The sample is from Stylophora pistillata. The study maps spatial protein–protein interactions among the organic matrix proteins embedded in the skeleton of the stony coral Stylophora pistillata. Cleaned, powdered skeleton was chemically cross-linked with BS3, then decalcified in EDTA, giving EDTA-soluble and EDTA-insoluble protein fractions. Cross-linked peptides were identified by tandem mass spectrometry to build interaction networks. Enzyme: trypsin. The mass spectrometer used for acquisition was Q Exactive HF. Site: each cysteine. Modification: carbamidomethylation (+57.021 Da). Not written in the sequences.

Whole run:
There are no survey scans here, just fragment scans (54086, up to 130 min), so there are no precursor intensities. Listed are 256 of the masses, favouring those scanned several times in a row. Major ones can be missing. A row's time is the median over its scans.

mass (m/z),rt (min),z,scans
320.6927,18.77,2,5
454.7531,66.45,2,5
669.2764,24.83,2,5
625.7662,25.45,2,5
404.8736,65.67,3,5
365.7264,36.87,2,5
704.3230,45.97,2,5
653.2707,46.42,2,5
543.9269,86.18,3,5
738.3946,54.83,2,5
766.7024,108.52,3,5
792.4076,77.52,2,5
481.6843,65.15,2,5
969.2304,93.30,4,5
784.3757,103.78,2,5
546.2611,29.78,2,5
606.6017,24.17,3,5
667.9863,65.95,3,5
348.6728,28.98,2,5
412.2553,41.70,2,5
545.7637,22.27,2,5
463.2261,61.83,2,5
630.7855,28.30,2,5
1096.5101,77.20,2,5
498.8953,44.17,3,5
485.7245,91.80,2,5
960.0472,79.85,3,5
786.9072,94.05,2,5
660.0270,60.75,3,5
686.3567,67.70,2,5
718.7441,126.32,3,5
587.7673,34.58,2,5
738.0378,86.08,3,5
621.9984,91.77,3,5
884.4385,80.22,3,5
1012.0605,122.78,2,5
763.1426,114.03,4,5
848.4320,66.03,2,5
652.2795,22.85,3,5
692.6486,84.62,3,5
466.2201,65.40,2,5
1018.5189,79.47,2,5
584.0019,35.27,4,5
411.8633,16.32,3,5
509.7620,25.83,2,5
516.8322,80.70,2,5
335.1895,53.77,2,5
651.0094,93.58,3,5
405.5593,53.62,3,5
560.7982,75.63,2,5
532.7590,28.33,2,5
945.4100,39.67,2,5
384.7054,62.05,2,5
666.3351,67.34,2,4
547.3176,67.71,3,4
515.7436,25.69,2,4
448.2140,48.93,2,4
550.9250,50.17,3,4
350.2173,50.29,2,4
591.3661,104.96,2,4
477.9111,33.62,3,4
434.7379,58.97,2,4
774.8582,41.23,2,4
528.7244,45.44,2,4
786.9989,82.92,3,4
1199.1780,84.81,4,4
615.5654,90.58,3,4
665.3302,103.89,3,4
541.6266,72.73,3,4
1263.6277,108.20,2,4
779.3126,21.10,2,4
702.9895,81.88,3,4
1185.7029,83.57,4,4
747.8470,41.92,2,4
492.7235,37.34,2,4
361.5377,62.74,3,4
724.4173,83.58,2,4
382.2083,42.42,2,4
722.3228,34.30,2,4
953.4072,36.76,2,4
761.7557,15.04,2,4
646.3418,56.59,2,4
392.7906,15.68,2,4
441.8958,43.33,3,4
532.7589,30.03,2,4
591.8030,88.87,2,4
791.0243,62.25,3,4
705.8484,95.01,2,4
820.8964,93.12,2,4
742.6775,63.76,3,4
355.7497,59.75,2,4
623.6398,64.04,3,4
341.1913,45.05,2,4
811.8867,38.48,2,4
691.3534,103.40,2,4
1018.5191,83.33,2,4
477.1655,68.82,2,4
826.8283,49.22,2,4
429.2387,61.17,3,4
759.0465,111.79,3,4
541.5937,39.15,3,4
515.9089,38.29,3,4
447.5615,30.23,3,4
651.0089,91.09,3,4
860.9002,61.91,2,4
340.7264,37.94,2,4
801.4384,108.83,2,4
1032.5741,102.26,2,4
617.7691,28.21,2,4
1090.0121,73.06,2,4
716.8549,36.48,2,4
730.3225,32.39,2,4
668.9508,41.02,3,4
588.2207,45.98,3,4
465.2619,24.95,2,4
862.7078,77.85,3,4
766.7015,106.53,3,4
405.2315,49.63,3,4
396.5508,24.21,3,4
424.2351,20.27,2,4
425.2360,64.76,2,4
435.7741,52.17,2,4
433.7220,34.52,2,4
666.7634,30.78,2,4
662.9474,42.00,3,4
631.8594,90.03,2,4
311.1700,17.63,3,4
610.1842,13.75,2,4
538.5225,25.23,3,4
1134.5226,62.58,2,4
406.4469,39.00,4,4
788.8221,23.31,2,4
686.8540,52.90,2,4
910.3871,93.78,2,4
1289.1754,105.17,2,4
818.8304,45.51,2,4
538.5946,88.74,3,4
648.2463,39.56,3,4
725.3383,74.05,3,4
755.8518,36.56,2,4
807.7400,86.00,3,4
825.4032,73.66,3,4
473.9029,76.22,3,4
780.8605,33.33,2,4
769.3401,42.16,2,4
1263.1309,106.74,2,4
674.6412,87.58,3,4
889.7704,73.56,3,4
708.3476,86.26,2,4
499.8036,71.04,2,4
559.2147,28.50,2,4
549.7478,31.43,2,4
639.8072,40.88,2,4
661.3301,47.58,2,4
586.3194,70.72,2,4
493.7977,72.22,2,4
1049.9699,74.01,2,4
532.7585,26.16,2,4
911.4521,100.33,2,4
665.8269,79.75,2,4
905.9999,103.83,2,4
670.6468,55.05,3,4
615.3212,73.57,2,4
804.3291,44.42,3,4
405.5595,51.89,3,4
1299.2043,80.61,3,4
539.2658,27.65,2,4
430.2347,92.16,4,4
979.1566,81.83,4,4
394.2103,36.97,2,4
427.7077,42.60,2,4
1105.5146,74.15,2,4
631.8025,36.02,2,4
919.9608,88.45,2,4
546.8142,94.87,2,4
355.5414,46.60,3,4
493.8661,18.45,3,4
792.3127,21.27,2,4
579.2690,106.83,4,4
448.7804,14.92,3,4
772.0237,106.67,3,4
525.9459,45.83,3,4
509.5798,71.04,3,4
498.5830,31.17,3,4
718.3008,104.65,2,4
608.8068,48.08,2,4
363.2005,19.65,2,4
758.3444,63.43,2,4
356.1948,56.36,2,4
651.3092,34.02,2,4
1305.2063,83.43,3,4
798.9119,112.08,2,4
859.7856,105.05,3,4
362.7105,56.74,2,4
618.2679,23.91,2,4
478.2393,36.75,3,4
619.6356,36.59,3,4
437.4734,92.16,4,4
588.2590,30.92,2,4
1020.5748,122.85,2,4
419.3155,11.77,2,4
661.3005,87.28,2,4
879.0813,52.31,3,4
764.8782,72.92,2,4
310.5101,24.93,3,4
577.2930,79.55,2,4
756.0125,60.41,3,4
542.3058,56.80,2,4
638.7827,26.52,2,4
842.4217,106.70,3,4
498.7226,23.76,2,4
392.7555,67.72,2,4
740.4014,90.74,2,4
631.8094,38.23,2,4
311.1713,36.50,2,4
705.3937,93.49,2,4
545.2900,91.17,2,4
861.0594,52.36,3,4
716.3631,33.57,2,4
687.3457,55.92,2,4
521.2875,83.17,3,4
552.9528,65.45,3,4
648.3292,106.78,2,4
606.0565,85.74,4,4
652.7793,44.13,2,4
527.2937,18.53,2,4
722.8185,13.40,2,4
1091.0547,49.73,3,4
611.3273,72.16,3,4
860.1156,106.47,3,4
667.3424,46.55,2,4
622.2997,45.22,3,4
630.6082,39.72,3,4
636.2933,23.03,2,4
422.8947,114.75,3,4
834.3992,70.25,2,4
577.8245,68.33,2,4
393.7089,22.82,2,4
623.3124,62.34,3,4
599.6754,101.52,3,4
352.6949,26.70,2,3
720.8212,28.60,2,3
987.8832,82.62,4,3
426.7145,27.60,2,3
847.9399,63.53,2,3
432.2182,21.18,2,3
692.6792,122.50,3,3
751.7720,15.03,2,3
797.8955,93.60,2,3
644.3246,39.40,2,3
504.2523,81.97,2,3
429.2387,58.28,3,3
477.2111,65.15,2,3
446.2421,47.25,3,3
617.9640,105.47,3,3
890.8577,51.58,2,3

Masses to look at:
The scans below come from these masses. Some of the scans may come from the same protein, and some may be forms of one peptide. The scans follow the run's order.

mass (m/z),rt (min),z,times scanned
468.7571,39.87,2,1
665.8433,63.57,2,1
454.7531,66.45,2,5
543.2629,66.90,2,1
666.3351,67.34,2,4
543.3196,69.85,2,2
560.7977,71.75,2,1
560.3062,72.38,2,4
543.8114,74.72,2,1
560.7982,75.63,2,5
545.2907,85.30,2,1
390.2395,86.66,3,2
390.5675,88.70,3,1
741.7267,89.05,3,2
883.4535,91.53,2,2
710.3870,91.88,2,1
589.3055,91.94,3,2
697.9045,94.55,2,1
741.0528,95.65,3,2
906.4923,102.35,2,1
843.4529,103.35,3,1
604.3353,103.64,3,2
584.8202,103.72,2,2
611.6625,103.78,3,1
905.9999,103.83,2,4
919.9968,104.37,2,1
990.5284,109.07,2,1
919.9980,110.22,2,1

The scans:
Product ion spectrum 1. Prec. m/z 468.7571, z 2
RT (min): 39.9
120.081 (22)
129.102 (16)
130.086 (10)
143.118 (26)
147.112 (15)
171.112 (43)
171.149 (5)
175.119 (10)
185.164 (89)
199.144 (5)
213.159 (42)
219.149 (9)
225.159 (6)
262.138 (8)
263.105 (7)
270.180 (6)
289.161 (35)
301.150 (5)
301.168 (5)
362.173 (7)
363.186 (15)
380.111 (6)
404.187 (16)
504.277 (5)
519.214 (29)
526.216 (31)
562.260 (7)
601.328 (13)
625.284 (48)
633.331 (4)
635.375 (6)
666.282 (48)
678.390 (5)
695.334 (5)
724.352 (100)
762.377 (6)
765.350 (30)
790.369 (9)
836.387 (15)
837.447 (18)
Sequence: VLVVM[Dioxidation]TDK (probable)
From: Collagen alpha-6(VI) chain (COL6A6, A0A2B4SLF6)
What each peak is:
- y6, 724.352
- a2, 185.164
- y5, 625.284
- b2, 213.159
- y4, 526.216
- y1-H2O, 129.102
- y1, 147.112
- y3, 363.186
- y1-NH3, 130.086
- y2, 262.138
- internal VVM[Dioxidation], 362.173
- internal VM[Dioxidation], 263.105
- internal M[Dioxidation]TD, 380.111
- internal VV, 199.144
- internal VV-CO, 171.149

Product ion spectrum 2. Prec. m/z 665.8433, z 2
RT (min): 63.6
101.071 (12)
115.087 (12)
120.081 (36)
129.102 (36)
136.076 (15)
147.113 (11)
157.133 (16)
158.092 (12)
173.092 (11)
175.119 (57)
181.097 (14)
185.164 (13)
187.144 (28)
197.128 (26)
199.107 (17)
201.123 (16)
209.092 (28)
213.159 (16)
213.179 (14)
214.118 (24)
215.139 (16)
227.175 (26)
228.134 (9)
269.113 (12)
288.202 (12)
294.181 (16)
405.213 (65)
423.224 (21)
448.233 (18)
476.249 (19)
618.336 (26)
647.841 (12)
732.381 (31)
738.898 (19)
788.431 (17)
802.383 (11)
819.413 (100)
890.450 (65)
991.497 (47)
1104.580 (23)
Sequence: EPLTASNGLCLR (confident)
From: Collagen alpha-6(VI) chain (COL6A6, A0A2B4SLF6)
What each peak is:
- y7, 819.413
- y8, 890.450
- y1, 175.119
- y9, 991.497
- y6, 732.381
- b2-H2O, 209.092
- internal LT-CO, 187.144
- internal LT-H2O, 197.128
- y5, 618.336
- y10, 1104.580
- b4-H2O, 423.224
- y3, 448.233
- a2, 199.107
- internal LT, 215.139
- y2, 288.202
- y1-NH3, 158.092
- internal TA, 173.092
- y7-NH3, 802.383

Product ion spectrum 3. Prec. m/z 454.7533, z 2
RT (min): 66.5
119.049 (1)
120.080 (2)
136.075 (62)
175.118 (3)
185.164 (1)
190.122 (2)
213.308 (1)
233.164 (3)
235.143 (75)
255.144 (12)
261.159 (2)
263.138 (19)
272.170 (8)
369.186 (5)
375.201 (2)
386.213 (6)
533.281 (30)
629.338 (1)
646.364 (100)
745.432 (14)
Sequence: YVLFNPR (confident)
From: Collagen alpha-6(VI) chain (COL6A6, A0A2B4SLF6)
What each peak is:
- y5, 646.364
- a2, 235.143
- immonium Y, 136.075
- y4, 533.281
- b2, 263.138
- y6, 745.432
- y2-NH3, 255.144
- y2, 272.170
- y3, 386.213
- y3-NH3, 369.186
- internal LF-CO, 233.164
- y1, 175.118
- immonium F, 120.080
- internal LF, 261.159
- internal LFN, 375.201
- y5-NH3, 629.338

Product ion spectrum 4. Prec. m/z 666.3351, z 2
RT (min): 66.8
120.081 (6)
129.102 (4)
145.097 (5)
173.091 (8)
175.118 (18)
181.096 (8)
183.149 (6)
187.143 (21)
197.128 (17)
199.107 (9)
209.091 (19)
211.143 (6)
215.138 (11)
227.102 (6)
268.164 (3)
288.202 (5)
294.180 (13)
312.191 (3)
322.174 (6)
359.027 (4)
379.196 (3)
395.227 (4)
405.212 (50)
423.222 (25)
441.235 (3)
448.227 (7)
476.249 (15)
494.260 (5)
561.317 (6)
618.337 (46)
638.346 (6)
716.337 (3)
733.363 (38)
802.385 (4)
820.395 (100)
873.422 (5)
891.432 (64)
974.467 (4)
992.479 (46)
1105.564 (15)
Relative to scan 2, the neutral mass is about 0.98 Da heavier. Shared peaks include that scan's y1, y2, y3 and y5. Shifted by that mass: scan 2's y6 to 733.363, y7 to 820.395, y8 to 891.432, y9 to 992.479, y10 to 1105.564.
Sequence: EPLTASN[Deamidated]GLCLR (confident)
From: Collagen alpha-6(VI) chain (COL6A6, A0A2B4SLF6)
What each peak is:
- y7, 820.395
- y8, 891.432
- y9, 992.479
- y5, 618.337
- y6, 733.363
- b4-H2O, 423.222
- internal LT-CO, 187.143
- b2-H2O, 209.091
- y1, 175.118
- internal LT-H2O, 197.128
- y10, 1105.564
- internal LT, 215.138
- a2, 199.107
- internal TA, 173.091
- y3, 448.227
- internal PL-CO, 183.149
- b2, 227.102
- internal PL, 211.143
- b3-H2O, 322.174
- y4, 561.317
- y8-H2O, 873.422
- b5-H2O, 494.260
- internal TA-CO, 145.097
- y2, 288.202
- y9-H2O, 974.467
- y7-H2O, 802.385
- b4, 441.235
- y6-NH3, 716.337
- a3, 312.191

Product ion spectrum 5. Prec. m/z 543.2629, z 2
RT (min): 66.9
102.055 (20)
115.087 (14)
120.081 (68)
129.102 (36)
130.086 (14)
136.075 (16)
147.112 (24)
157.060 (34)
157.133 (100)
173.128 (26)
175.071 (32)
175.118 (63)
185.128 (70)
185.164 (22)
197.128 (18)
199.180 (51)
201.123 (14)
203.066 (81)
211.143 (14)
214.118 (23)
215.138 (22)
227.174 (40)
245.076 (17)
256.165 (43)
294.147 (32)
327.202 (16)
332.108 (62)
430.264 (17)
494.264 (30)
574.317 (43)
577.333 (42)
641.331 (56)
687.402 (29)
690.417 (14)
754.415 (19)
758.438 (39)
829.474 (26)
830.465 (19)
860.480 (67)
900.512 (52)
Sequence: SDEIFSLM[Oxidation]K (confident)
From: Collagen alpha-6(VI) chain (COL6A6, A0A2B4SLF6)
What each peak is:
- b2, 203.066
- immonium F, 120.081
- b3, 332.108
- y5, 641.331
- y5-CH4SO, 577.333
- y1-H2O, 129.102
- a2, 175.071
- y2, 294.147
- y4, 494.264
- y1, 147.112
- immonium E, 102.055
- y6, 754.415
- y4-CH4SO, 430.264
- y1-NH3, 130.086
- y6-CH4SO, 690.417

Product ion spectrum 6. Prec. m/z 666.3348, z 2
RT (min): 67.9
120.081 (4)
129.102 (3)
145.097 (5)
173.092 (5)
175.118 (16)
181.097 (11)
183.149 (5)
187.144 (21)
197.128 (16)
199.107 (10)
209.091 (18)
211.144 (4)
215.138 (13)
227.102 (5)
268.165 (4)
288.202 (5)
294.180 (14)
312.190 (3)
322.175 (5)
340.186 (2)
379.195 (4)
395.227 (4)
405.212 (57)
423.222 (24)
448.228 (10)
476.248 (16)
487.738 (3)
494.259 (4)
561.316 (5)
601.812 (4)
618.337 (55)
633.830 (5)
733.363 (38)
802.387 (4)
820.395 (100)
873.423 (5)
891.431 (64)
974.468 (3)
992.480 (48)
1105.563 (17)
Same precursor as scan 4. The peaks in common include scan 4's y3, y4, y5, y6, y7, y8, y9 and y10.
Sequence: EPLTASN[Deamidated]GLCLR (confident)
From: Collagen alpha-6(VI) chain (COL6A6, A0A2B4SLF6)
What each peak is:
- y7, 820.395
- y8, 891.431
- y5, 618.337
- y9, 992.480
- y6, 733.363
- b4-H2O, 423.222
- internal LT-CO, 187.144
- b2-H2O, 209.091
- y10, 1105.563
- y1, 175.118
- internal LT-H2O, 197.128
- internal LT, 215.138
- a2, 199.107
- y3, 448.228
- internal TA, 173.092
- internal PL-CO, 183.149
- b3-H2O, 322.175
- b2, 227.102
- y8-H2O, 873.423
- y2, 288.202
- internal TA-CO, 145.097
- y4, 561.316
- y11^2, 601.812
- y7-H2O, 802.387
- b5-H2O, 494.259
- internal PL, 211.144
- y9-H2O, 974.468
- y9-H2O^2, 487.738
- a3, 312.190
- b3, 340.186

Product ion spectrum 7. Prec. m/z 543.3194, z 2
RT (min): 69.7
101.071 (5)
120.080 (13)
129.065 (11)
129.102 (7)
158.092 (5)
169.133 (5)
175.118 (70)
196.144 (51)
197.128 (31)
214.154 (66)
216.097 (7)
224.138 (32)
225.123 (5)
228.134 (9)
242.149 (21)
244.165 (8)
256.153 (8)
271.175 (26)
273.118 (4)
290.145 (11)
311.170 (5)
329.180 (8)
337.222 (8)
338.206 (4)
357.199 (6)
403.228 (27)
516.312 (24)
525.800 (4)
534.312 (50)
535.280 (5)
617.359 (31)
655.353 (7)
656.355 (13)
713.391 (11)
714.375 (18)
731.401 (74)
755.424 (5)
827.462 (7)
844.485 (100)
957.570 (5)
Sequence: QIINTIIDR (confident)
From: a variant or close relative of Collagen alpha-6(VI) chain (COL6A6, A0A2B4SLF6)
What each peak is:
- y7, 844.485
- y6, 731.401
- y1, 175.118
- a2, 214.154
- parent-H2O^2, 534.312
- b2-H2O, 224.138
- y5, 617.359
- y3, 403.228
- y4, 516.312
- b2, 242.149
- y6-NH3, 714.375
- y6-H2O, 713.391
- y2, 290.145
- internal IN, 228.134
- b3-H2O, 337.222
- internal INT, 329.180
- y7-NH3, 827.462
- internal NT, 216.097
- y6-H2O^2, 357.199
- y8, 957.570
- a1, 101.071
- internal INT-H2O, 311.170
- y1-NH3, 158.092
- b2-NH3, 225.123
- y2-NH3, 273.118
- b3-NH3, 338.206

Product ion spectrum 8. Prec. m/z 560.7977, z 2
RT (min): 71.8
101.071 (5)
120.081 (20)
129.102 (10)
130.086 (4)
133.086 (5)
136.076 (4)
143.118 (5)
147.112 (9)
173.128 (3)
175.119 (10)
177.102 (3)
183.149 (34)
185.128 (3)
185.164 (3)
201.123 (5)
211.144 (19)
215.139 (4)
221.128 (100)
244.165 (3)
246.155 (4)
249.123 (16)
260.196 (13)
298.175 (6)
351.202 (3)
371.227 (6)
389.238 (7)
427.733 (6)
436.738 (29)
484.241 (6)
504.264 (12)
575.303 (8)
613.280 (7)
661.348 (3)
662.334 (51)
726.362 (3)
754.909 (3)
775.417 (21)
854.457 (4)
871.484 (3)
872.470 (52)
Sequence: TFPLSAN[Deamidated]ELK (confident)
From: Collagen alpha-6(VI) chain (COL6A6, A0A2B4SLF6)
What each peak is:
- a2, 221.128
- y8, 872.470
- y6, 662.334
- internal PL-CO, 183.149
- y8^2, 436.738
- y7, 775.417
- immonium F, 120.081
- internal PL, 211.144
- b2, 249.123
- y2, 260.196
- y4, 504.264
- y1-H2O, 129.102
- y1, 147.112
- y5, 575.303
- y3, 389.238
- internal PLSAN[Deamidated]E, 613.280
- internal PLSAN[Deamidated], 484.241
- y8-H2O^2, 427.733
- y3-H2O, 371.227
- internal PLS, 298.175
- internal LS, 201.123
- y1-NH3, 130.086
- y8-H2O, 854.457
- internal LS-CO, 173.128

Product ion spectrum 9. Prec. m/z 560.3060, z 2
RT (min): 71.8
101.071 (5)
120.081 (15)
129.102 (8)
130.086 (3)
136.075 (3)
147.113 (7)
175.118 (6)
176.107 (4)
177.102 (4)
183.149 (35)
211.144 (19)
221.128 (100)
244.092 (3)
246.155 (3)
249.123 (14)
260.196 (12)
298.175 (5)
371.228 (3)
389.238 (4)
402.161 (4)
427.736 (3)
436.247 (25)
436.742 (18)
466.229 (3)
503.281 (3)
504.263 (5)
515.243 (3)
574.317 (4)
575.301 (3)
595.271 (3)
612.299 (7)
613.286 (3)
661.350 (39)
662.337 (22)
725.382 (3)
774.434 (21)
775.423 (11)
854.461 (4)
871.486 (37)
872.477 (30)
Against scan 8, the neutral mass is about 0.98 Da lighter. The peaks in common include that scan's b2, y1, y2 and y3. Shifted by that mass: that scan's y4 to 503.281, y5 to 574.317, y6 to 661.350, y7 to 774.434, y8 to 871.486.
Sequence: TFPLSANELK (confident)
From: Collagen alpha-6(VI) chain (COL6A6, A0A2B4SLF6)
What each peak is:
- a2, 221.128
- y6, 661.350
- y8, 871.486
- internal PL-CO, 183.149
- y8^2, 436.247
- y7, 774.434
- internal PL, 211.144
- immonium F, 120.081
- b2, 249.123
- y2, 260.196
- y1-H2O, 129.102
- y1, 147.113
- internal PLSANE, 612.299
- internal PLS, 298.175
- y8-NH3, 854.461
- y3, 389.238
- y5, 574.317
- internal SANE, 402.161
- y4, 503.281
- y1-NH3, 130.086
- y8-NH3^2, 427.736
- internal NE, 244.092
- y3-H2O, 371.228

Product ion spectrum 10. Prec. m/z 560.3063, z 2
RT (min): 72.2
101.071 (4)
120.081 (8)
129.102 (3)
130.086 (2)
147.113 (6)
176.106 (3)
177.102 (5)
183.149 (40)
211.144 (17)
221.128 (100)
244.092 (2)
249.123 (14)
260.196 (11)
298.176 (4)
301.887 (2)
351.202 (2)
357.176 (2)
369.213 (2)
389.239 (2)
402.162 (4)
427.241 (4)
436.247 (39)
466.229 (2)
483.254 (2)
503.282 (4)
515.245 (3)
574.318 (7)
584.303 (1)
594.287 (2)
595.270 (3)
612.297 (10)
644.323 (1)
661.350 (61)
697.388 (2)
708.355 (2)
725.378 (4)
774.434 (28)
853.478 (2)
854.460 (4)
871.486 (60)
Same precursor as scan 9 and at about the same time. Recurring here: scan 9's y2, y3, y4, y5, y6, y7, y8 and y8^2.
Sequence: TFPLSANELK (confident)
From: Collagen alpha-6(VI) chain (COL6A6, A0A2B4SLF6)
What each peak is:
- a2, 221.128
- y6, 661.350
- y8, 871.486
- internal PL-CO, 183.149
- y8^2, 436.247
- y7, 774.434
- internal PL, 211.144
- b2, 249.123
- y2, 260.196
- internal PLSANE, 612.297
- immonium F, 120.081
- y5, 574.318
- y1, 147.113
- internal SANE, 402.162
- y8-H2O^2, 427.241
- y8-NH3, 854.460
- y4, 503.282
- internal PLS, 298.176
- y1-H2O, 129.102
- y1-NH3, 130.086
- internal NE, 244.092
- internal NEL, 357.176
- y3, 389.239
- internal PLSA, 369.213
- y8-H2O, 853.478
- internal PLSAN, 483.254
- y6-NH3, 644.323

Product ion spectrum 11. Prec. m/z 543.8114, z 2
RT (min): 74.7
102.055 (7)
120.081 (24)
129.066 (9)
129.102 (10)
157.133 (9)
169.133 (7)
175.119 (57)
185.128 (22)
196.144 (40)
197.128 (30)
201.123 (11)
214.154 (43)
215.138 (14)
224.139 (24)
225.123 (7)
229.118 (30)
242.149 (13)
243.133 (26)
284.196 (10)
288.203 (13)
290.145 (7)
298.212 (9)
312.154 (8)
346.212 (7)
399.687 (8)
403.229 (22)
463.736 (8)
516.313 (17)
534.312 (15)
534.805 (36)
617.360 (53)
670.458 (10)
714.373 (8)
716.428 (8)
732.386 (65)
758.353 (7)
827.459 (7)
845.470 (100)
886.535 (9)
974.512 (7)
Relative to scan 7, the neutral mass is about 0.98 Da heavier. Shared peaks include that scan's b2, y1, y2, y3, y4 and y5. Moved by the same mass: that scan's y6 to 732.386, y7 to 845.470.
Sequence: QIIN[Deamidated]TIIDR (confident)
From: a variant or close relative of Collagen alpha-6(VI) chain (COL6A6, A0A2B4SLF6)
What each peak is:
- y7, 845.470
- y6, 732.386
- y1, 175.119
- y5, 617.360
- a2, 214.154
- parent-H2O^2, 534.805
- internal TI-H2O, 197.128
- internal IN[Deamidated], 229.118
- b2-H2O, 224.139
- y3, 403.229
- y4, 516.313
- internal TI, 215.138
- b2, 242.149
- internal IN[Deamidated]-CO, 201.123
- y6-H2O, 714.373
- y2, 290.145
- y7-H2O, 827.459
- b2-NH3, 225.123

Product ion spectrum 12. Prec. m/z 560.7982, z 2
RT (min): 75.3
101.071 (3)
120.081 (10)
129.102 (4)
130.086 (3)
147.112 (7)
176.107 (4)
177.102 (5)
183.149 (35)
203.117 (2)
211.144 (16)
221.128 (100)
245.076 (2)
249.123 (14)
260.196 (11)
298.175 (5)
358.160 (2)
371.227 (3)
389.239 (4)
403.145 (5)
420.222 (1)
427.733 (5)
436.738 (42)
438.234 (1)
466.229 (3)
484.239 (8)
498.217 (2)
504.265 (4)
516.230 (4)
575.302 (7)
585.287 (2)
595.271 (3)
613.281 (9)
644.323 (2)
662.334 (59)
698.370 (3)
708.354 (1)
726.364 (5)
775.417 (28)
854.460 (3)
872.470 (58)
Same precursor as scan 8, but 4 min later. The peaks in common include scan 8's y2, y3, y4, y5, y6, y7, y8 and y8^2.
Sequence: TFPLSAN[Deamidated]ELK (confident)
From: Collagen alpha-6(VI) chain (COL6A6, A0A2B4SLF6)
What each peak is:
- a2, 221.128
- y6, 662.334
- y8, 872.470
- y8^2, 436.738
- internal PL-CO, 183.149
- y7, 775.417
- internal PL, 211.144
- b2, 249.123
- y2, 260.196
- immonium F, 120.081
- internal PLSAN[Deamidated]E, 613.281
- internal PLSAN[Deamidated], 484.239
- y5, 575.302
- y1, 147.112
- internal PLS, 298.175
- y8-H2O^2, 427.733
- internal SAN[Deamidated]E, 403.145
- y3, 389.239
- y1-H2O, 129.102
- y4, 504.265
- y3-H2O, 371.227
- y8-H2O, 854.460
- y1-NH3, 130.086
- y6-H2O, 644.323
- internal N[Deamidated]E, 245.076
- internal N[Deamidated]EL, 358.160

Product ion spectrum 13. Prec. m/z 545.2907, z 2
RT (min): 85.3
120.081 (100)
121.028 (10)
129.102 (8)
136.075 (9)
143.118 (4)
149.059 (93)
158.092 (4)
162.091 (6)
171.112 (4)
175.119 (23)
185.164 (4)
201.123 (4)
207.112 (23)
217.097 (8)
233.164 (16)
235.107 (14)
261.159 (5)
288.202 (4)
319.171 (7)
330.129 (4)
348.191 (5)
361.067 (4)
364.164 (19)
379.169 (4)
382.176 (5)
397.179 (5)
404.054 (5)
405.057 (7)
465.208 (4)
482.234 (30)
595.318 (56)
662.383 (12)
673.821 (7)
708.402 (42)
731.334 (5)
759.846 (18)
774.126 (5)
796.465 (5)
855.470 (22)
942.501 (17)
Sequence: FSFIIYGSR (confident)
From: Collagen alpha-6(VI) chain (COL6A6, A0A2B4SLF6)
What each peak is:
- immonium F, 120.081
- y5, 595.318
- y6, 708.402
- y4, 482.234
- y1, 175.119
- a2, 207.112
- y7, 855.470
- b3-H2O, 364.164
- y8, 942.501
- internal FI-CO, 233.164
- b2, 235.107
- immonium Y, 136.075
- b2-H2O, 217.097
- y3, 319.171
- internal FI, 261.159
- internal SFI, 348.191
- b3, 382.176
- y4-NH3, 465.208
- y1-NH3, 158.092

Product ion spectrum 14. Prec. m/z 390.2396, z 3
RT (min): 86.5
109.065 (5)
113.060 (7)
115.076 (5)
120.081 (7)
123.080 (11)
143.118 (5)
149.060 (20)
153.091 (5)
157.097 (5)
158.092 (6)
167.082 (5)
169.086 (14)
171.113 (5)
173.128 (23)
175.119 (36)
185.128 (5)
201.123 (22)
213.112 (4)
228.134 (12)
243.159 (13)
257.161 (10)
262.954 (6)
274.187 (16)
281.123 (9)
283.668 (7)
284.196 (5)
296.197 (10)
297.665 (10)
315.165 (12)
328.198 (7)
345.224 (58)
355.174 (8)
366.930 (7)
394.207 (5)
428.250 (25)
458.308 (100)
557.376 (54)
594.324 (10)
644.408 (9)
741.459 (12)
Sequence: LSINPSVLAVR (confident)
From: Collagen alpha-6(VI) chain (COL6A6, A0A2B4SLF6)
What each peak is:
- y4, 458.308
- y3, 345.224
- y5, 557.376
- y1, 175.119
- b4, 428.250
- a2, 173.128
- b2, 201.123
- y2, 274.187
- internal SIN, 315.165
- internal IN, 228.134
- y7, 741.459
- b6-H2O, 594.324
- y2-NH3, 257.161
- b3-H2O, 296.197
- y6, 644.408
- y3-NH3, 328.198
- y1-NH3, 158.092
- internal LA, 185.128
- internal VLA, 284.196
- internal AV, 171.113
- internal AV-CO, 143.118

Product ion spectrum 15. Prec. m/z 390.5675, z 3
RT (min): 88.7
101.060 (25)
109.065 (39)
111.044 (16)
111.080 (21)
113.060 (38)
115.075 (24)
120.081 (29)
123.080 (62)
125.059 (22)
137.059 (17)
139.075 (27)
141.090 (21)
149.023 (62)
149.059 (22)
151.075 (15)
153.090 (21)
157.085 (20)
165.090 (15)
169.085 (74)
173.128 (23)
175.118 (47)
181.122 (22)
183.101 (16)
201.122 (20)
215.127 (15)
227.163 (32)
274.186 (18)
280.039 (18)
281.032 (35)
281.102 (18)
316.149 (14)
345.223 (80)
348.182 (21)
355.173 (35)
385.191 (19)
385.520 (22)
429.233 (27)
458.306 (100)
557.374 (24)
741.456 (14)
Compared with scan 14, this peptide measures about 0.98 Da heavier. Recurring here: that scan's b2, y1, y2, y3, y4, y5 and y7. Shifted by that mass: that scan's b4 to 429.233.
Sequence: LSIN[Deamidated]PSVLAVR (confident)
From: Collagen alpha-6(VI) chain (COL6A6, A0A2B4SLF6)
What each peak is:
- y4, 458.306
- y3, 345.223
- y1, 175.118
- b4, 429.233
- y5, 557.374
- a2, 173.128
- b2, 201.122
- y2, 274.186
- internal SIN[Deamidated], 316.149
- y7, 741.456

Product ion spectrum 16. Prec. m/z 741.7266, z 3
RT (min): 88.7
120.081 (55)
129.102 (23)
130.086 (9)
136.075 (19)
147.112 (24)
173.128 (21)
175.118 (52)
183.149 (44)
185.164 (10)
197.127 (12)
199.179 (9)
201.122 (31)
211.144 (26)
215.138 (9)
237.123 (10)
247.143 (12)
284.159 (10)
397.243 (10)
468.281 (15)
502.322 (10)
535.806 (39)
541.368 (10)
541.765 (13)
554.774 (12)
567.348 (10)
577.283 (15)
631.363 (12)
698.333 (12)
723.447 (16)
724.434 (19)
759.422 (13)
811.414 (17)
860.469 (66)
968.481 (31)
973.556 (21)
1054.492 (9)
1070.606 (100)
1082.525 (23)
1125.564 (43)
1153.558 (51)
Sequence: VTTRFTFDNAPITQEELIK (confident)
From: Collagen alpha-6(VI) chain (COL6A6, A0A2B4SLF6)
What each peak is:
- y9, 1070.606
- y7, 860.469
- immonium F, 120.081
- b10, 1153.558
- internal PI-CO, 183.149
- a10, 1125.564
- y9^2, 535.806
- b8, 968.481
- b2, 201.122
- internal PI, 211.144
- y1, 147.112
- y1-H2O, 129.102
- b9, 1082.525
- a2, 173.128
- y8, 973.556
- b10^2, 577.283
- b9^2, 541.765
- y6, 759.422
- y5, 631.363
- internal PITQEE, 698.333
- internal IT-H2O, 197.127
- y4, 502.322
- b3-H2O, 284.159
- y1-NH3, 130.086
- internal IT, 215.138

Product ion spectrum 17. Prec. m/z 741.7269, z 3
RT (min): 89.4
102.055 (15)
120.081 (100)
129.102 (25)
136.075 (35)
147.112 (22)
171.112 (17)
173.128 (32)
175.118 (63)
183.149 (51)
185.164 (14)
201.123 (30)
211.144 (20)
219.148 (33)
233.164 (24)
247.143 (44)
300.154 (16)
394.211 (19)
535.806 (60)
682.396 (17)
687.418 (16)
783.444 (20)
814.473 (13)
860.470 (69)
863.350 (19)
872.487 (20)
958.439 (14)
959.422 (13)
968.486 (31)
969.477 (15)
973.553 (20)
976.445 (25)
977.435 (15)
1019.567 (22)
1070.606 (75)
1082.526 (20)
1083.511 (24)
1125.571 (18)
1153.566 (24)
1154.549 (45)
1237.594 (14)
Same precursor as scan 16. Shared peaks include scan 16's b8, b9, b10, y1, y7, y8, y9 and y9^2.
Sequence: VTTRFTFDNAPITQEELIK (probable)
From: Collagen alpha-6(VI) chain (COL6A6, A0A2B4SLF6)
What each peak is:
- immonium F, 120.081
- y9, 1070.606
- y7, 860.470
- y9^2, 535.806
- internal PI-CO, 183.149
- a2, 173.128
- b8, 968.486
- b2, 201.123
- y1-H2O, 129.102
- b10, 1153.566
- y1, 147.112
- y8, 973.553
- b9, 1082.526
- internal PI, 211.144
- a10, 1125.571
- immonium E, 102.055

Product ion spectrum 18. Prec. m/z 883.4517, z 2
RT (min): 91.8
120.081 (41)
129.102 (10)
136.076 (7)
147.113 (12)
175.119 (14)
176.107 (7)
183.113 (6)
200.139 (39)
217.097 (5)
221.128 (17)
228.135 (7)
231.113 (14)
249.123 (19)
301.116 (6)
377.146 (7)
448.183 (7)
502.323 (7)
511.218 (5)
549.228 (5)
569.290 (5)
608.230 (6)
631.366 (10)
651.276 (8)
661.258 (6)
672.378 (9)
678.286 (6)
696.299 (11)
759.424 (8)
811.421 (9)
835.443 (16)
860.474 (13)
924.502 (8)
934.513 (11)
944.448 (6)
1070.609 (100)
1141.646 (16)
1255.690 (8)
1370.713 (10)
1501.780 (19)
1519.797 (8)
Relative to scan 16, this peptide measures about 457.27 Da lighter. Recurring here: scan 16's y1, y4, y5, y6, y7 and y9. Moved by the same mass: that scan's b8 to 511.218 (b4 here), b10 to 696.299 (b6 here).
Sequence: FTFDNAPITQEELIK (confident)
From: Collagen alpha-6(VI) chain (COL6A6, A0A2B4SLF6)
What each peak is:
- y9, 1070.609
- immonium F, 120.081
- b2, 249.123
- a2, 221.128
- y10, 1141.646
- b2-H2O, 231.113
- y7, 860.474
- y1, 147.113
- b6, 696.299
- y5, 631.366
- y12, 1370.713
- y1-H2O, 129.102
- y11, 1255.690
- y6, 759.424
- internal FDN, 377.146
- y4, 502.323
- internal FDNA, 448.183
- internal DNA, 301.116
- b5-NH3, 608.230
- b6-H2O, 678.286
- internal PITQE, 569.290
- b4, 511.218

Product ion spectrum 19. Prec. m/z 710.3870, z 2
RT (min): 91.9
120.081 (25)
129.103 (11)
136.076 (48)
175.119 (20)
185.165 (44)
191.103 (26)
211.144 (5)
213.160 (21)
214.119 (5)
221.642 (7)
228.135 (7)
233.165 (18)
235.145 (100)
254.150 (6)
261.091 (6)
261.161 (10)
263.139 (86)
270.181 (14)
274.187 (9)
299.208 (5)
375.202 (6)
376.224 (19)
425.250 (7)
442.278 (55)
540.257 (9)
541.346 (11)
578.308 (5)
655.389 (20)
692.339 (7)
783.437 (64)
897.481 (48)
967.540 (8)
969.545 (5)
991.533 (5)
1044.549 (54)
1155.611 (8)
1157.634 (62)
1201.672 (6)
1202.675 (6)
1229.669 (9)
Against scan 3, this peptide measures about 511.27 Da heavier. Shared peaks include scan 3's b2. Shifted by that mass: that scan's y2 to 783.437 (y7 here), y3 to 897.481 (y8 here), y4 to 1044.549 (y9 here), y5 to 1157.634 (y10 here).
Sequence: YVLFNPREPLTA (likely)
From: Collagen alpha-6(VI) chain (COL6A6, A0A2B4SLF6), if the peptide is right
What each peak is:
- a2, 235.145
- b2, 263.139
- y7, 783.437
- y10, 1157.634
- y9, 1044.549
- immonium Y, 136.076
- y8, 897.481
- internal VL-CO, 185.165
- y2, 191.103
- immonium F, 120.081
- internal VL, 213.160
- b3, 376.224
- internal LF-CO, 233.165
- internal LF, 261.161
- b10, 1229.669
- internal LFN, 375.202
- a10 M+1, 1202.675
- a10, 1201.672
- internal PL, 211.144

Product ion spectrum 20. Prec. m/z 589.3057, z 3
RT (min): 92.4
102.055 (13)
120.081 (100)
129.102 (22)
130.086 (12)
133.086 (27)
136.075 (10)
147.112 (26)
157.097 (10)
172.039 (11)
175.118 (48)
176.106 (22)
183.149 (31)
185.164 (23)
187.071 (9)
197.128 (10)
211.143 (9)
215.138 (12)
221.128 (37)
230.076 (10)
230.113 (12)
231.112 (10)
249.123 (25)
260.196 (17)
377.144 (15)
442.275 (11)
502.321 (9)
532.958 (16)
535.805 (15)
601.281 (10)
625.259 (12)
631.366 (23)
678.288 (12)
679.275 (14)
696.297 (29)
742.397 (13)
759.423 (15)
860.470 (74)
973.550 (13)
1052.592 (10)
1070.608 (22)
The same neutral mass as scan 18, at another charge. Recurring here: scan 18's b2, b6, y1, y4, y5, y6, y7 and y9.
Sequence: FTFDNAPITQEELIK (confident)
From: Collagen alpha-6(VI) chain (COL6A6, A0A2B4SLF6)
What each peak is:
- immonium F, 120.081
- y7, 860.470
- a2, 221.128
- internal PI-CO, 183.149
- b6, 696.297
- y1, 147.112
- b2, 249.123
- y5, 631.366
- y9, 1070.608
- y1-H2O, 129.102
- y2, 260.196
- internal FDN, 377.144
- y9^2, 535.805
- y6, 759.423
- b6-NH3, 679.275
- y6-NH3, 742.397
- y8, 973.550
- immonium E, 102.055
- b6-H2O, 678.288
- internal IT, 215.138
- y1-NH3, 130.086
- internal TQ, 230.113
- b5, 625.259
- internal IT-H2O, 197.128
- internal DN, 230.076
- b2-H2O, 231.112
- y9-H2O, 1052.592
- internal PI, 211.143
- y4, 502.321

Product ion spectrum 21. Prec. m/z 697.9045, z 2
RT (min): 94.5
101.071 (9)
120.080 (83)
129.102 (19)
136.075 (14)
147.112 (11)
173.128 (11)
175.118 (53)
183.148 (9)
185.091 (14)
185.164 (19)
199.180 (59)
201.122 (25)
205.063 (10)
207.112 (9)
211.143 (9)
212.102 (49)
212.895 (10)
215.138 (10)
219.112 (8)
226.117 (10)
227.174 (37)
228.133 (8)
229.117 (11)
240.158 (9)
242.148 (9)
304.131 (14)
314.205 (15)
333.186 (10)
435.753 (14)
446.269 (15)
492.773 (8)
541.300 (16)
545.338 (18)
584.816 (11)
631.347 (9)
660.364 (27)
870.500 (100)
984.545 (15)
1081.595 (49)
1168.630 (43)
Sequence: IISPNPLDVISAR (confident)
From: Collagen alpha-6(VI) chain (COL6A6, A0A2B4SLF6)
What each peak is:
- y8, 870.500
- a2, 199.180
- y1, 175.118
- y10, 1081.595
- internal PN, 212.102
- y11, 1168.630
- b2, 227.174
- y6, 660.364
- internal IS, 201.122
- y5, 545.338
- y10^2, 541.300
- y9, 984.545
- b3, 314.205
- y4, 446.269
- y8^2, 435.753
- internal SP, 185.091
- y11^2, 584.816
- internal IS-CO, 173.128
- internal LD, 229.117
- y3, 333.186
- internal PL-CO, 183.148
- internal PL, 211.143
- y9^2, 492.773

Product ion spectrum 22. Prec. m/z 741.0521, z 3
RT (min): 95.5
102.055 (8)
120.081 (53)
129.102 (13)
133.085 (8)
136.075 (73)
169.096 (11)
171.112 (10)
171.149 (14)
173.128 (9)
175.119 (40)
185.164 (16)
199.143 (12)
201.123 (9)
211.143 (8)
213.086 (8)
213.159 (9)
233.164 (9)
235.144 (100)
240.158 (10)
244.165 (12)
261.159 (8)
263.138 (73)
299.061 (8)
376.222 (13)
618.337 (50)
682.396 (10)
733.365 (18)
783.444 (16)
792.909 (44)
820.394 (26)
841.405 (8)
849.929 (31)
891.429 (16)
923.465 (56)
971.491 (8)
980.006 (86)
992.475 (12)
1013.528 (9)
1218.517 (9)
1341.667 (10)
Relative to scan 4, this peptide measures about 889.48 Da heavier. Recurring here: scan 4's y1, y5, y6, y7, y8 and y9.
Sequence: YVLFNPREPLTASN[Deamidated]GLCLR (confident)
From: Collagen alpha-6(VI) chain (COL6A6, A0A2B4SLF6)
What each peak is:
- a2, 235.144
- y17^2, 980.006
- immonium Y, 136.075
- b2, 263.138
- y16^2, 923.465
- immonium F, 120.081
- y5, 618.337
- y14^2, 792.909
- y1, 175.119
- y15^2, 849.929
- y7, 820.394
- y6, 733.365
- y8, 891.429
- internal VL-CO, 185.164
- b3, 376.222
- y9, 992.475
- internal GL, 171.112
- internal VL, 213.159
- internal LF-CO, 233.164
- immonium E, 102.055
- internal PL, 211.143
- y17-NH3^2, 971.491
- internal LF, 261.159

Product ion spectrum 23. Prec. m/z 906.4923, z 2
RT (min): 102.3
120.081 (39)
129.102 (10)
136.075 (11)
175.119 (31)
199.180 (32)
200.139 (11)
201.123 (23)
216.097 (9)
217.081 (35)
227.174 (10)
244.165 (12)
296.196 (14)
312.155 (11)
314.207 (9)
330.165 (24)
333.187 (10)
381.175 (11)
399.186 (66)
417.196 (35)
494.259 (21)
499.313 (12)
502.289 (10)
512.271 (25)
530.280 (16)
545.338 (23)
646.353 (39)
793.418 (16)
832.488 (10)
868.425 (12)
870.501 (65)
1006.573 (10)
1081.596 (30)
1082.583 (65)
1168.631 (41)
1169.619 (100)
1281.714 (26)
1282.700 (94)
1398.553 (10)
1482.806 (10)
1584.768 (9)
Against scan 21, this peptide measures about 417.18 Da heavier. Recurring here: scan 21's y1, y3, y5 and y8.
Sequence: SELSIISPN[Deamidated]PLDVISAR (probable)
From: Collagen alpha-6(VI) chain (COL6A6, A0A2B4SLF6)
What each peak is:
- y11, 1169.619
- y12, 1282.700
- b4-H2O, 399.186
- y10, 1082.583
- y8, 870.501
- b4, 417.196
- b2, 217.081
- internal II-CO, 199.180
- y1, 175.119
- b5-H2O, 512.271
- b3, 330.165
- internal LS, 201.123
- y5, 545.338
- b5, 530.280
- internal LSI-H2O, 296.196
- b3-H2O, 312.155
- y3, 333.187
- y14, 1482.806
- internal II, 227.174
- a5, 502.289
- internal LSI, 314.207

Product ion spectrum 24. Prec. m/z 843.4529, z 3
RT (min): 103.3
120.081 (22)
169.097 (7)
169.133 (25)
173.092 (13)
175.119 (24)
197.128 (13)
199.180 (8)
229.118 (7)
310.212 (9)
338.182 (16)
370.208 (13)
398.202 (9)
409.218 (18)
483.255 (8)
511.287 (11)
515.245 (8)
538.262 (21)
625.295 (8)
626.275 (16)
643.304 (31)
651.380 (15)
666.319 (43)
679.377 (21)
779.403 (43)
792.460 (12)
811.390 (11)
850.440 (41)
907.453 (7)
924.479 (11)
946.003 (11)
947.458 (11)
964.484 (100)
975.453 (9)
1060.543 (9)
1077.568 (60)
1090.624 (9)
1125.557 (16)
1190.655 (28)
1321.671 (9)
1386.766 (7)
Sequence: TAIDNQLALSGGPVLINALQEAYR as its M+1 isotope (confident)
From: a variant or close relative of Collagen alpha-6(VI) chain (COL6A6, A0A2B4SLF6)
What each peak is:
- y8, 964.484
- y9, 1077.568
- y5, 666.319
- y6, 779.403
- y7, 850.440
- b6, 643.304
- y10, 1190.655
- internal PV-CO, 169.133
- y1, 175.119
- y4, 538.262
- y3, 409.218
- y2, 338.182
- b6-NH3, 626.275
- b2, 173.092
- internal PV, 197.128
- y8-NH3, 947.458
- internal PVL, 310.212
- y9-NH3, 1060.543
- b6-H2O, 625.295
- b5, 515.245
- y12, 1386.766
- internal ID, 229.118

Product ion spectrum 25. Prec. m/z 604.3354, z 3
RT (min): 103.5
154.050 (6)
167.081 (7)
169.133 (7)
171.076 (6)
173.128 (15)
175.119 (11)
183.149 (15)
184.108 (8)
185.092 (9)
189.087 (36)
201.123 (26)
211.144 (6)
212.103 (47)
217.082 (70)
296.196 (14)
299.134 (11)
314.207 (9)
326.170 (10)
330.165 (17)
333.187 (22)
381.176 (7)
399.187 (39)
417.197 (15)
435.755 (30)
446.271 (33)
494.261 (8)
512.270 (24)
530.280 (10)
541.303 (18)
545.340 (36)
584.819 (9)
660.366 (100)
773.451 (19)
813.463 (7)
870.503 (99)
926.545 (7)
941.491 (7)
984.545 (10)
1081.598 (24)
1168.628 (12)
Against scan 23, the neutral mass is about 0.99 Da lighter. Recurring here: scan 23's b2, b3, b4, b5, y1, y3, y5 and y8. Shifted by that mass: scan 23's y10 to 1081.598, y11 to 1168.628.
Sequence: SELSIISPNPLDVISAR (confident)
From: Collagen alpha-6(VI) chain (COL6A6, A0A2B4SLF6)
What each peak is:
- y6, 660.366
- y8, 870.503
- b2, 217.082
- internal PN, 212.103
- b4-H2O, 399.187
- y5, 545.340
- a2, 189.087
- y4, 446.271
- y8^2, 435.755
- internal LS, 201.123
- y10, 1081.598
- b5-H2O, 512.270
- y3, 333.187
- y7, 773.451
- y10^2, 541.303
- b3, 330.165
- internal LS-CO, 173.128
- internal PL-CO, 183.149
- b4, 417.197
- internal LSI-H2O, 296.196
- y11, 1168.628
- y1, 175.119
- internal SPN, 299.134
- y9, 984.545
- b5, 530.280
- internal PLD, 326.170
- y11^2, 584.819
- internal SP, 185.092
- internal LSI, 314.207
- internal PN-CO, 184.108
- internal SP-H2O, 167.081
- b9, 941.491
- internal PL, 211.144

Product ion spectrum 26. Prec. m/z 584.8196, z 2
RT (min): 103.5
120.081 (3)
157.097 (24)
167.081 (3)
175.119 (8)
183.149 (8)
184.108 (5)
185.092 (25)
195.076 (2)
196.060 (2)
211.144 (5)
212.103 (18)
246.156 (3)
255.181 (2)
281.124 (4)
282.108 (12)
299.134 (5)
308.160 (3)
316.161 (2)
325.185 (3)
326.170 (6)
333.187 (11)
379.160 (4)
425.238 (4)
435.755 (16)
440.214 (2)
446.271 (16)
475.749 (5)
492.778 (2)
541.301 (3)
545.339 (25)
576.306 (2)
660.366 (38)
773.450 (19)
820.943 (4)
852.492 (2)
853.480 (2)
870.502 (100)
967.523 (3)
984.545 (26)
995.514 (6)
Against scan 21, the neutral mass is about 226.17 Da lighter. Recurring here: that scan's y4, y5, y6, y8, y8^2, y9, y9^2 and y10^2.
Sequence: SPNPLDVISAR (confident)
From: Collagen alpha-6(VI) chain (COL6A6, A0A2B4SLF6)
What each peak is:
- y8, 870.502
- y6, 660.366
- y9, 984.545
- y5, 545.339
- b2, 185.092
- a2, 157.097
- y7, 773.450
- internal PN, 212.103
- y4, 446.271
- y8^2, 435.755
- b3-NH3, 282.108
- y3, 333.187
- internal PL-CO, 183.149
- y1, 175.119
- internal PLD, 326.170
- internal PL, 211.144
- internal PN-CO, 184.108
- b3, 299.134
- internal PLDV, 425.238
- b3-H2O, 281.124
- b4-NH3, 379.160
- y9-NH3, 967.523
- y2, 246.156
- internal NPL, 325.185
- b2-H2O, 167.081
- y10^2, 541.301
- y8-NH3, 853.480
- y9^2, 492.778
- y3-NH3, 316.161
- internal NPLD, 440.214
- y8-H2O, 852.492
- parent-NH3^2, 576.306

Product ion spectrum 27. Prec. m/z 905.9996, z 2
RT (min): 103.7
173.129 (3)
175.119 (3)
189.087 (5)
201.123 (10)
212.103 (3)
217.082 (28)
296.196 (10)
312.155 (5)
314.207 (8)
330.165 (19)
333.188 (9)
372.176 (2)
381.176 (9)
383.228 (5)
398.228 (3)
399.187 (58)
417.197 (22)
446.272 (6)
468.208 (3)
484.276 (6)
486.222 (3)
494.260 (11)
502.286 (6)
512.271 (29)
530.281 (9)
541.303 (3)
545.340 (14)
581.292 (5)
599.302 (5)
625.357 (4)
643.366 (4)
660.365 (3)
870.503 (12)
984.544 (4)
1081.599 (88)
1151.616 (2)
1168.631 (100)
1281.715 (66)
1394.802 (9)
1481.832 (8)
Same neutral mass as scan 25, at another charge and at about the same time. The peaks in common include scan 25's y4, y5, y6, y8, y9, y10, y10^2 and y11.
Sequence: SELSIISPNPLDVISAR (confident)
From: Collagen alpha-6(VI) chain (COL6A6, A0A2B4SLF6)
What each peak is:
- y11, 1168.631
- y10, 1081.599
- y12, 1281.715
- b4-H2O, 399.187
- b5-H2O, 512.271
- b2, 217.082
- b4, 417.197
- b3, 330.165
- y5, 545.340
- y8, 870.503
- internal LSI-H2O, 296.196
- internal LS, 201.123
- b5, 530.281
- y3, 333.188
- y13, 1394.802
- internal LSI, 314.207
- y14, 1481.832
- a5, 502.286
- y4, 446.272
- b3-H2O, 312.155
- a2, 189.087
- y9, 984.544
- b6, 643.366
- b6-H2O, 625.357
- y6, 660.365
- internal LS-CO, 173.129
- y1, 175.119
- internal PN, 212.103
- y10^2, 541.303

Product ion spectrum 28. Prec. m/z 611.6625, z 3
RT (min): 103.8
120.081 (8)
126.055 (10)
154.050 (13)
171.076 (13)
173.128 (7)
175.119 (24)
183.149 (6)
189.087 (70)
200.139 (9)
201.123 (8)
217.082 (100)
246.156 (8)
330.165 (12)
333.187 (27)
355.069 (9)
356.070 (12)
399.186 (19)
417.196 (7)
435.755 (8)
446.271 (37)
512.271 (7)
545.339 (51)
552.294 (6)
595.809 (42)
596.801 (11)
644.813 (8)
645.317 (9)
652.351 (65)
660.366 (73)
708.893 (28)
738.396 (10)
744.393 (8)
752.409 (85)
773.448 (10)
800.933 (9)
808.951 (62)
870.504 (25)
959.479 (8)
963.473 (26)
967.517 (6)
Sequence: no reliable match

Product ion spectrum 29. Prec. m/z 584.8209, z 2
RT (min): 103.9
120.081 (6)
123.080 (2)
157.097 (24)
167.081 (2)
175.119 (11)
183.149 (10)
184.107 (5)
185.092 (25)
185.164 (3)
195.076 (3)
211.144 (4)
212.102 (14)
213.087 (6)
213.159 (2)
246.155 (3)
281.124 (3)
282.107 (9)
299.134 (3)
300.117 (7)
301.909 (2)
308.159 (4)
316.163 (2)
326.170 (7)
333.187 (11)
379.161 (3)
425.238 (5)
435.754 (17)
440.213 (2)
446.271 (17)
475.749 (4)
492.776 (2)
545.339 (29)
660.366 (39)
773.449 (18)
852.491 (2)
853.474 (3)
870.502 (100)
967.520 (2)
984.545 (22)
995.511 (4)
The same precursor as scan 26 and at about the same time. Recurring here: that scan's y4, y5, y6, y7, y8, y8^2, y9 and y9^2.
Sequence: SPNPLDVISAR (confident)
From: Collagen alpha-6(VI) chain (COL6A6, A0A2B4SLF6)
What each peak is:
- y8, 870.502
- y6, 660.366
- y5, 545.339
- b2, 185.092
- a2, 157.097
- y9, 984.545
- y7, 773.449
- y4, 446.271
- y8^2, 435.754
- internal PN, 212.102
- y1, 175.119
- y3, 333.187
- internal PL-CO, 183.149
- b3-NH3, 282.107
- internal PLD, 326.170
- internal PLDV, 425.238
- internal PN-CO, 184.107
- internal PL, 211.144
- b4-NH3, 379.161
- b3, 299.134
- internal VI-CO, 185.164
- b3-H2O, 281.124
- y8-NH3, 853.474
- y2, 246.155
- y9^2, 492.776
- internal VI, 213.159
- b2-H2O, 167.081
- y8-H2O, 852.491
- y9-NH3, 967.520
- internal NPLD, 440.213
- y3-NH3, 316.163

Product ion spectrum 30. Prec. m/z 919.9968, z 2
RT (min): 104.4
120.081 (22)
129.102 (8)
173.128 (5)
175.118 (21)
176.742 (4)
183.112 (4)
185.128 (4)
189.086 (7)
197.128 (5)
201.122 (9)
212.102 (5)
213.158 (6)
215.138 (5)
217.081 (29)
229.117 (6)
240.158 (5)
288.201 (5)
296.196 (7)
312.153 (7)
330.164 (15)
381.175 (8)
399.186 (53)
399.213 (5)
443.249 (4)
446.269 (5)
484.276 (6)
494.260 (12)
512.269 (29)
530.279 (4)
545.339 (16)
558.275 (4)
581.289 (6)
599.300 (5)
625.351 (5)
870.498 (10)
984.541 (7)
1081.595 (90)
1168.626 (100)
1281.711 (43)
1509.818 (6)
Sequence: SELS[Formyl]IISPNPLDVISAR (possible) / SELSIIS[Formyl]PNPLDVISAR (unlikely)
Localization is not certain.
From: Collagen alpha-6(VI) chain (COL6A6, A0A2B4SLF6), if the peptide is right
What each peak is (top candidate):
- y11, 1168.626
- y10, 1081.595
- y12, 1281.711
- b2, 217.081
- y1, 175.118
- y5, 545.339
- b3, 330.164
- y8, 870.498
- internal IS, 201.122
- y9, 984.541
- b3-H2O, 312.153
- a2, 189.086
- internal LS[Formyl], 229.117
- y14, 1509.818
- internal VI, 213.158
- internal PLDVIS, 625.351
- internal PN, 212.102
- internal IS-CO, 173.128
- y4, 446.269
- a5, 530.279
- b5, 558.275
- internal IS-H2O, 183.112

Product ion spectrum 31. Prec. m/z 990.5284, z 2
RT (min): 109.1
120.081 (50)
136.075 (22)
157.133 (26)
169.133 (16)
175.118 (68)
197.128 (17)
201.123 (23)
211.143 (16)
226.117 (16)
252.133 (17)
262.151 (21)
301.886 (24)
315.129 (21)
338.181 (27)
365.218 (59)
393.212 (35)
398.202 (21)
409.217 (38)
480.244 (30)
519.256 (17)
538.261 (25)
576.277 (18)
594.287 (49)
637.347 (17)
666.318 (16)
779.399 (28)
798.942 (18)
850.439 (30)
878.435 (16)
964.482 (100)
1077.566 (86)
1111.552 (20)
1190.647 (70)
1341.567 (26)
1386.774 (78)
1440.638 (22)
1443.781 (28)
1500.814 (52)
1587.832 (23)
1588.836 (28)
Sequence: [Gln->pyro-Glu]-QPALSGGPVLINALQEAYR (confident)
From: Collagen alpha-6(VI) chain (COL6A6, A0A2B4SLF6)
What each peak is:
- y8, 964.482
- y9, 1077.566
- y12, 1386.774
- y10, 1190.647
- y1, 175.118
- a4, 365.218
- y14, 1500.814
- b7, 594.287
- y3, 409.217
- b4, 393.212
- b5, 480.244
- y7, 850.439
- y15 M+1, 1588.836
- y6, 779.399
- y13, 1443.781
- y2, 338.181
- y4, 538.261
- y15, 1587.832
- internal LS, 201.123
- immonium Y, 136.075
- b7-H2O, 576.277
- a3, 252.133
- internal PV, 197.128
- b6-H2O, 519.256
- internal PV-CO, 169.133
- y5, 666.318

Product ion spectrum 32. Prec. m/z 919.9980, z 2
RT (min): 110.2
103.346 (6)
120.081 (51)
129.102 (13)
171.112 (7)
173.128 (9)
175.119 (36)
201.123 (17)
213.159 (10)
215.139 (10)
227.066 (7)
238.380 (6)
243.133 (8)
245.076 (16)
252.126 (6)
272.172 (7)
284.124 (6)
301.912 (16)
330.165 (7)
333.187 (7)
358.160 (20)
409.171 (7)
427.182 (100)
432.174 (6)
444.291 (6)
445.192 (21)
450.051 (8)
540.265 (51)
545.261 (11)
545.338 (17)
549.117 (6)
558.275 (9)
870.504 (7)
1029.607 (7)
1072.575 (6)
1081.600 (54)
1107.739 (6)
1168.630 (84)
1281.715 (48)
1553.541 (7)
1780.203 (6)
Compared with scan 27, this peptide measures about 28.00 Da heavier. The peaks in common include that scan's y1, y3, y5, y8, y10, y11 and y12. Shifted by that mass: scan 27's b2 to 245.076, b3 to 358.160, b4 to 445.192, b5 to 558.275.
Sequence: [Formyl]-SELSIISPNPLDVISAR (possible) / S[Formyl]ELSIISPNPLDVISAR (unlikely)
Localization is not certain.
From: Collagen alpha-6(VI) chain (COL6A6, A0A2B4SLF6)
What each peak is (top candidate):
- b4-H2O, 427.182
- y11, 1168.630
- y10, 1081.600
- b5-H2O, 540.265
- y12, 1281.715
- y1, 175.119
- b4, 445.192
- b3, 358.160
- y5, 545.338
- internal LS, 201.123
- b2, 245.076
- internal VI, 213.159
- internal EL-CO, 215.139
- b5, 558.275
- internal LS-CO, 173.128
- internal EL, 243.133
- a3, 330.165
- y3, 333.187
- y8, 870.504
- b2-H2O, 227.066

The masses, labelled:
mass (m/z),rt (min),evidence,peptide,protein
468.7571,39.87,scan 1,VLVVM[Dioxidation]TDK,COL6A6
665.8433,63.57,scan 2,EPLTASNGLCLR,COL6A6
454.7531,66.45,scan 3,YVLFNPR,COL6A6
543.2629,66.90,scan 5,SDEIFSLM[Oxidation]K,COL6A6
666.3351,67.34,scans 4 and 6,EPLTASN[Deamidated]GLCLR,COL6A6
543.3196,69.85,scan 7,QIINTIIDR,a variant or close relative of COL6A6
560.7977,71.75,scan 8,TFPLSAN[Deamidated]ELK,COL6A6
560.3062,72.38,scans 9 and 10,TFPLSANELK,COL6A6
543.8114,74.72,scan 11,QIIN[Deamidated]TIIDR,a variant or close relative of COL6A6
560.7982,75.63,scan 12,TFPLSAN[Deamidated]ELK,COL6A6
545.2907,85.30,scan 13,FSFIIYGSR,COL6A6
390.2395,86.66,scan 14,LSINPSVLAVR,COL6A6
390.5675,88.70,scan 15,LSIN[Deamidated]PSVLAVR,COL6A6
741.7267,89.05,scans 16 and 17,VTTRFTFDNAPITQEELIK,COL6A6
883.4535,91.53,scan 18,FTFDNAPITQEELIK,COL6A6
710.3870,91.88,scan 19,YVLFNPREPLTA (uncertain),"COL6A6, if the peptide is right"
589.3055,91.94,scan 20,FTFDNAPITQEELIK,COL6A6
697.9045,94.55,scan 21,IISPNPLDVISAR,COL6A6
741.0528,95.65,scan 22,YVLFNPREPLTASN[Deamidated]GLCLR,COL6A6
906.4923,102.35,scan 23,SELSIISPN[Deamidated]PLDVISAR,COL6A6
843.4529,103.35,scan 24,TAIDNQLALSGGPVLINALQEAYR as its M+1 isotope,a variant or close relative of COL6A6
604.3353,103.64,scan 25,SELSIISPNPLDVISAR,COL6A6
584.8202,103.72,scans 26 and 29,SPNPLDVISAR,COL6A6
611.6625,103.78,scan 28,no label,-
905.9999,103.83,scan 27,SELSIISPNPLDVISAR,COL6A6
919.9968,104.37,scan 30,SELS[Formyl]IISPNPLDVISAR (only a guess),"COL6A6, if the peptide is right"
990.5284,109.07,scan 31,[Gln->pyro-Glu]-QPALSGGPVLINALQEAYR,COL6A6
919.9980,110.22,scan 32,[Formyl]-SELSIISPNPLDVISAR (site uncertain),COL6A6

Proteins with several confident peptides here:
- Scans 1, 2, 3, 4, 5, 6, 7, 8, 9, 10, 11, 12, 13, 14, 15, 16, 17, 18, 20, 21, 22, 23, 24, 25, 26, 27, 29, 31 and 32: 16 peptides of Collagen alpha-6(VI) chain (COL6A6, A0A2B4SLF6) or of its close relatives. Scans 19 and 30 may belong here too.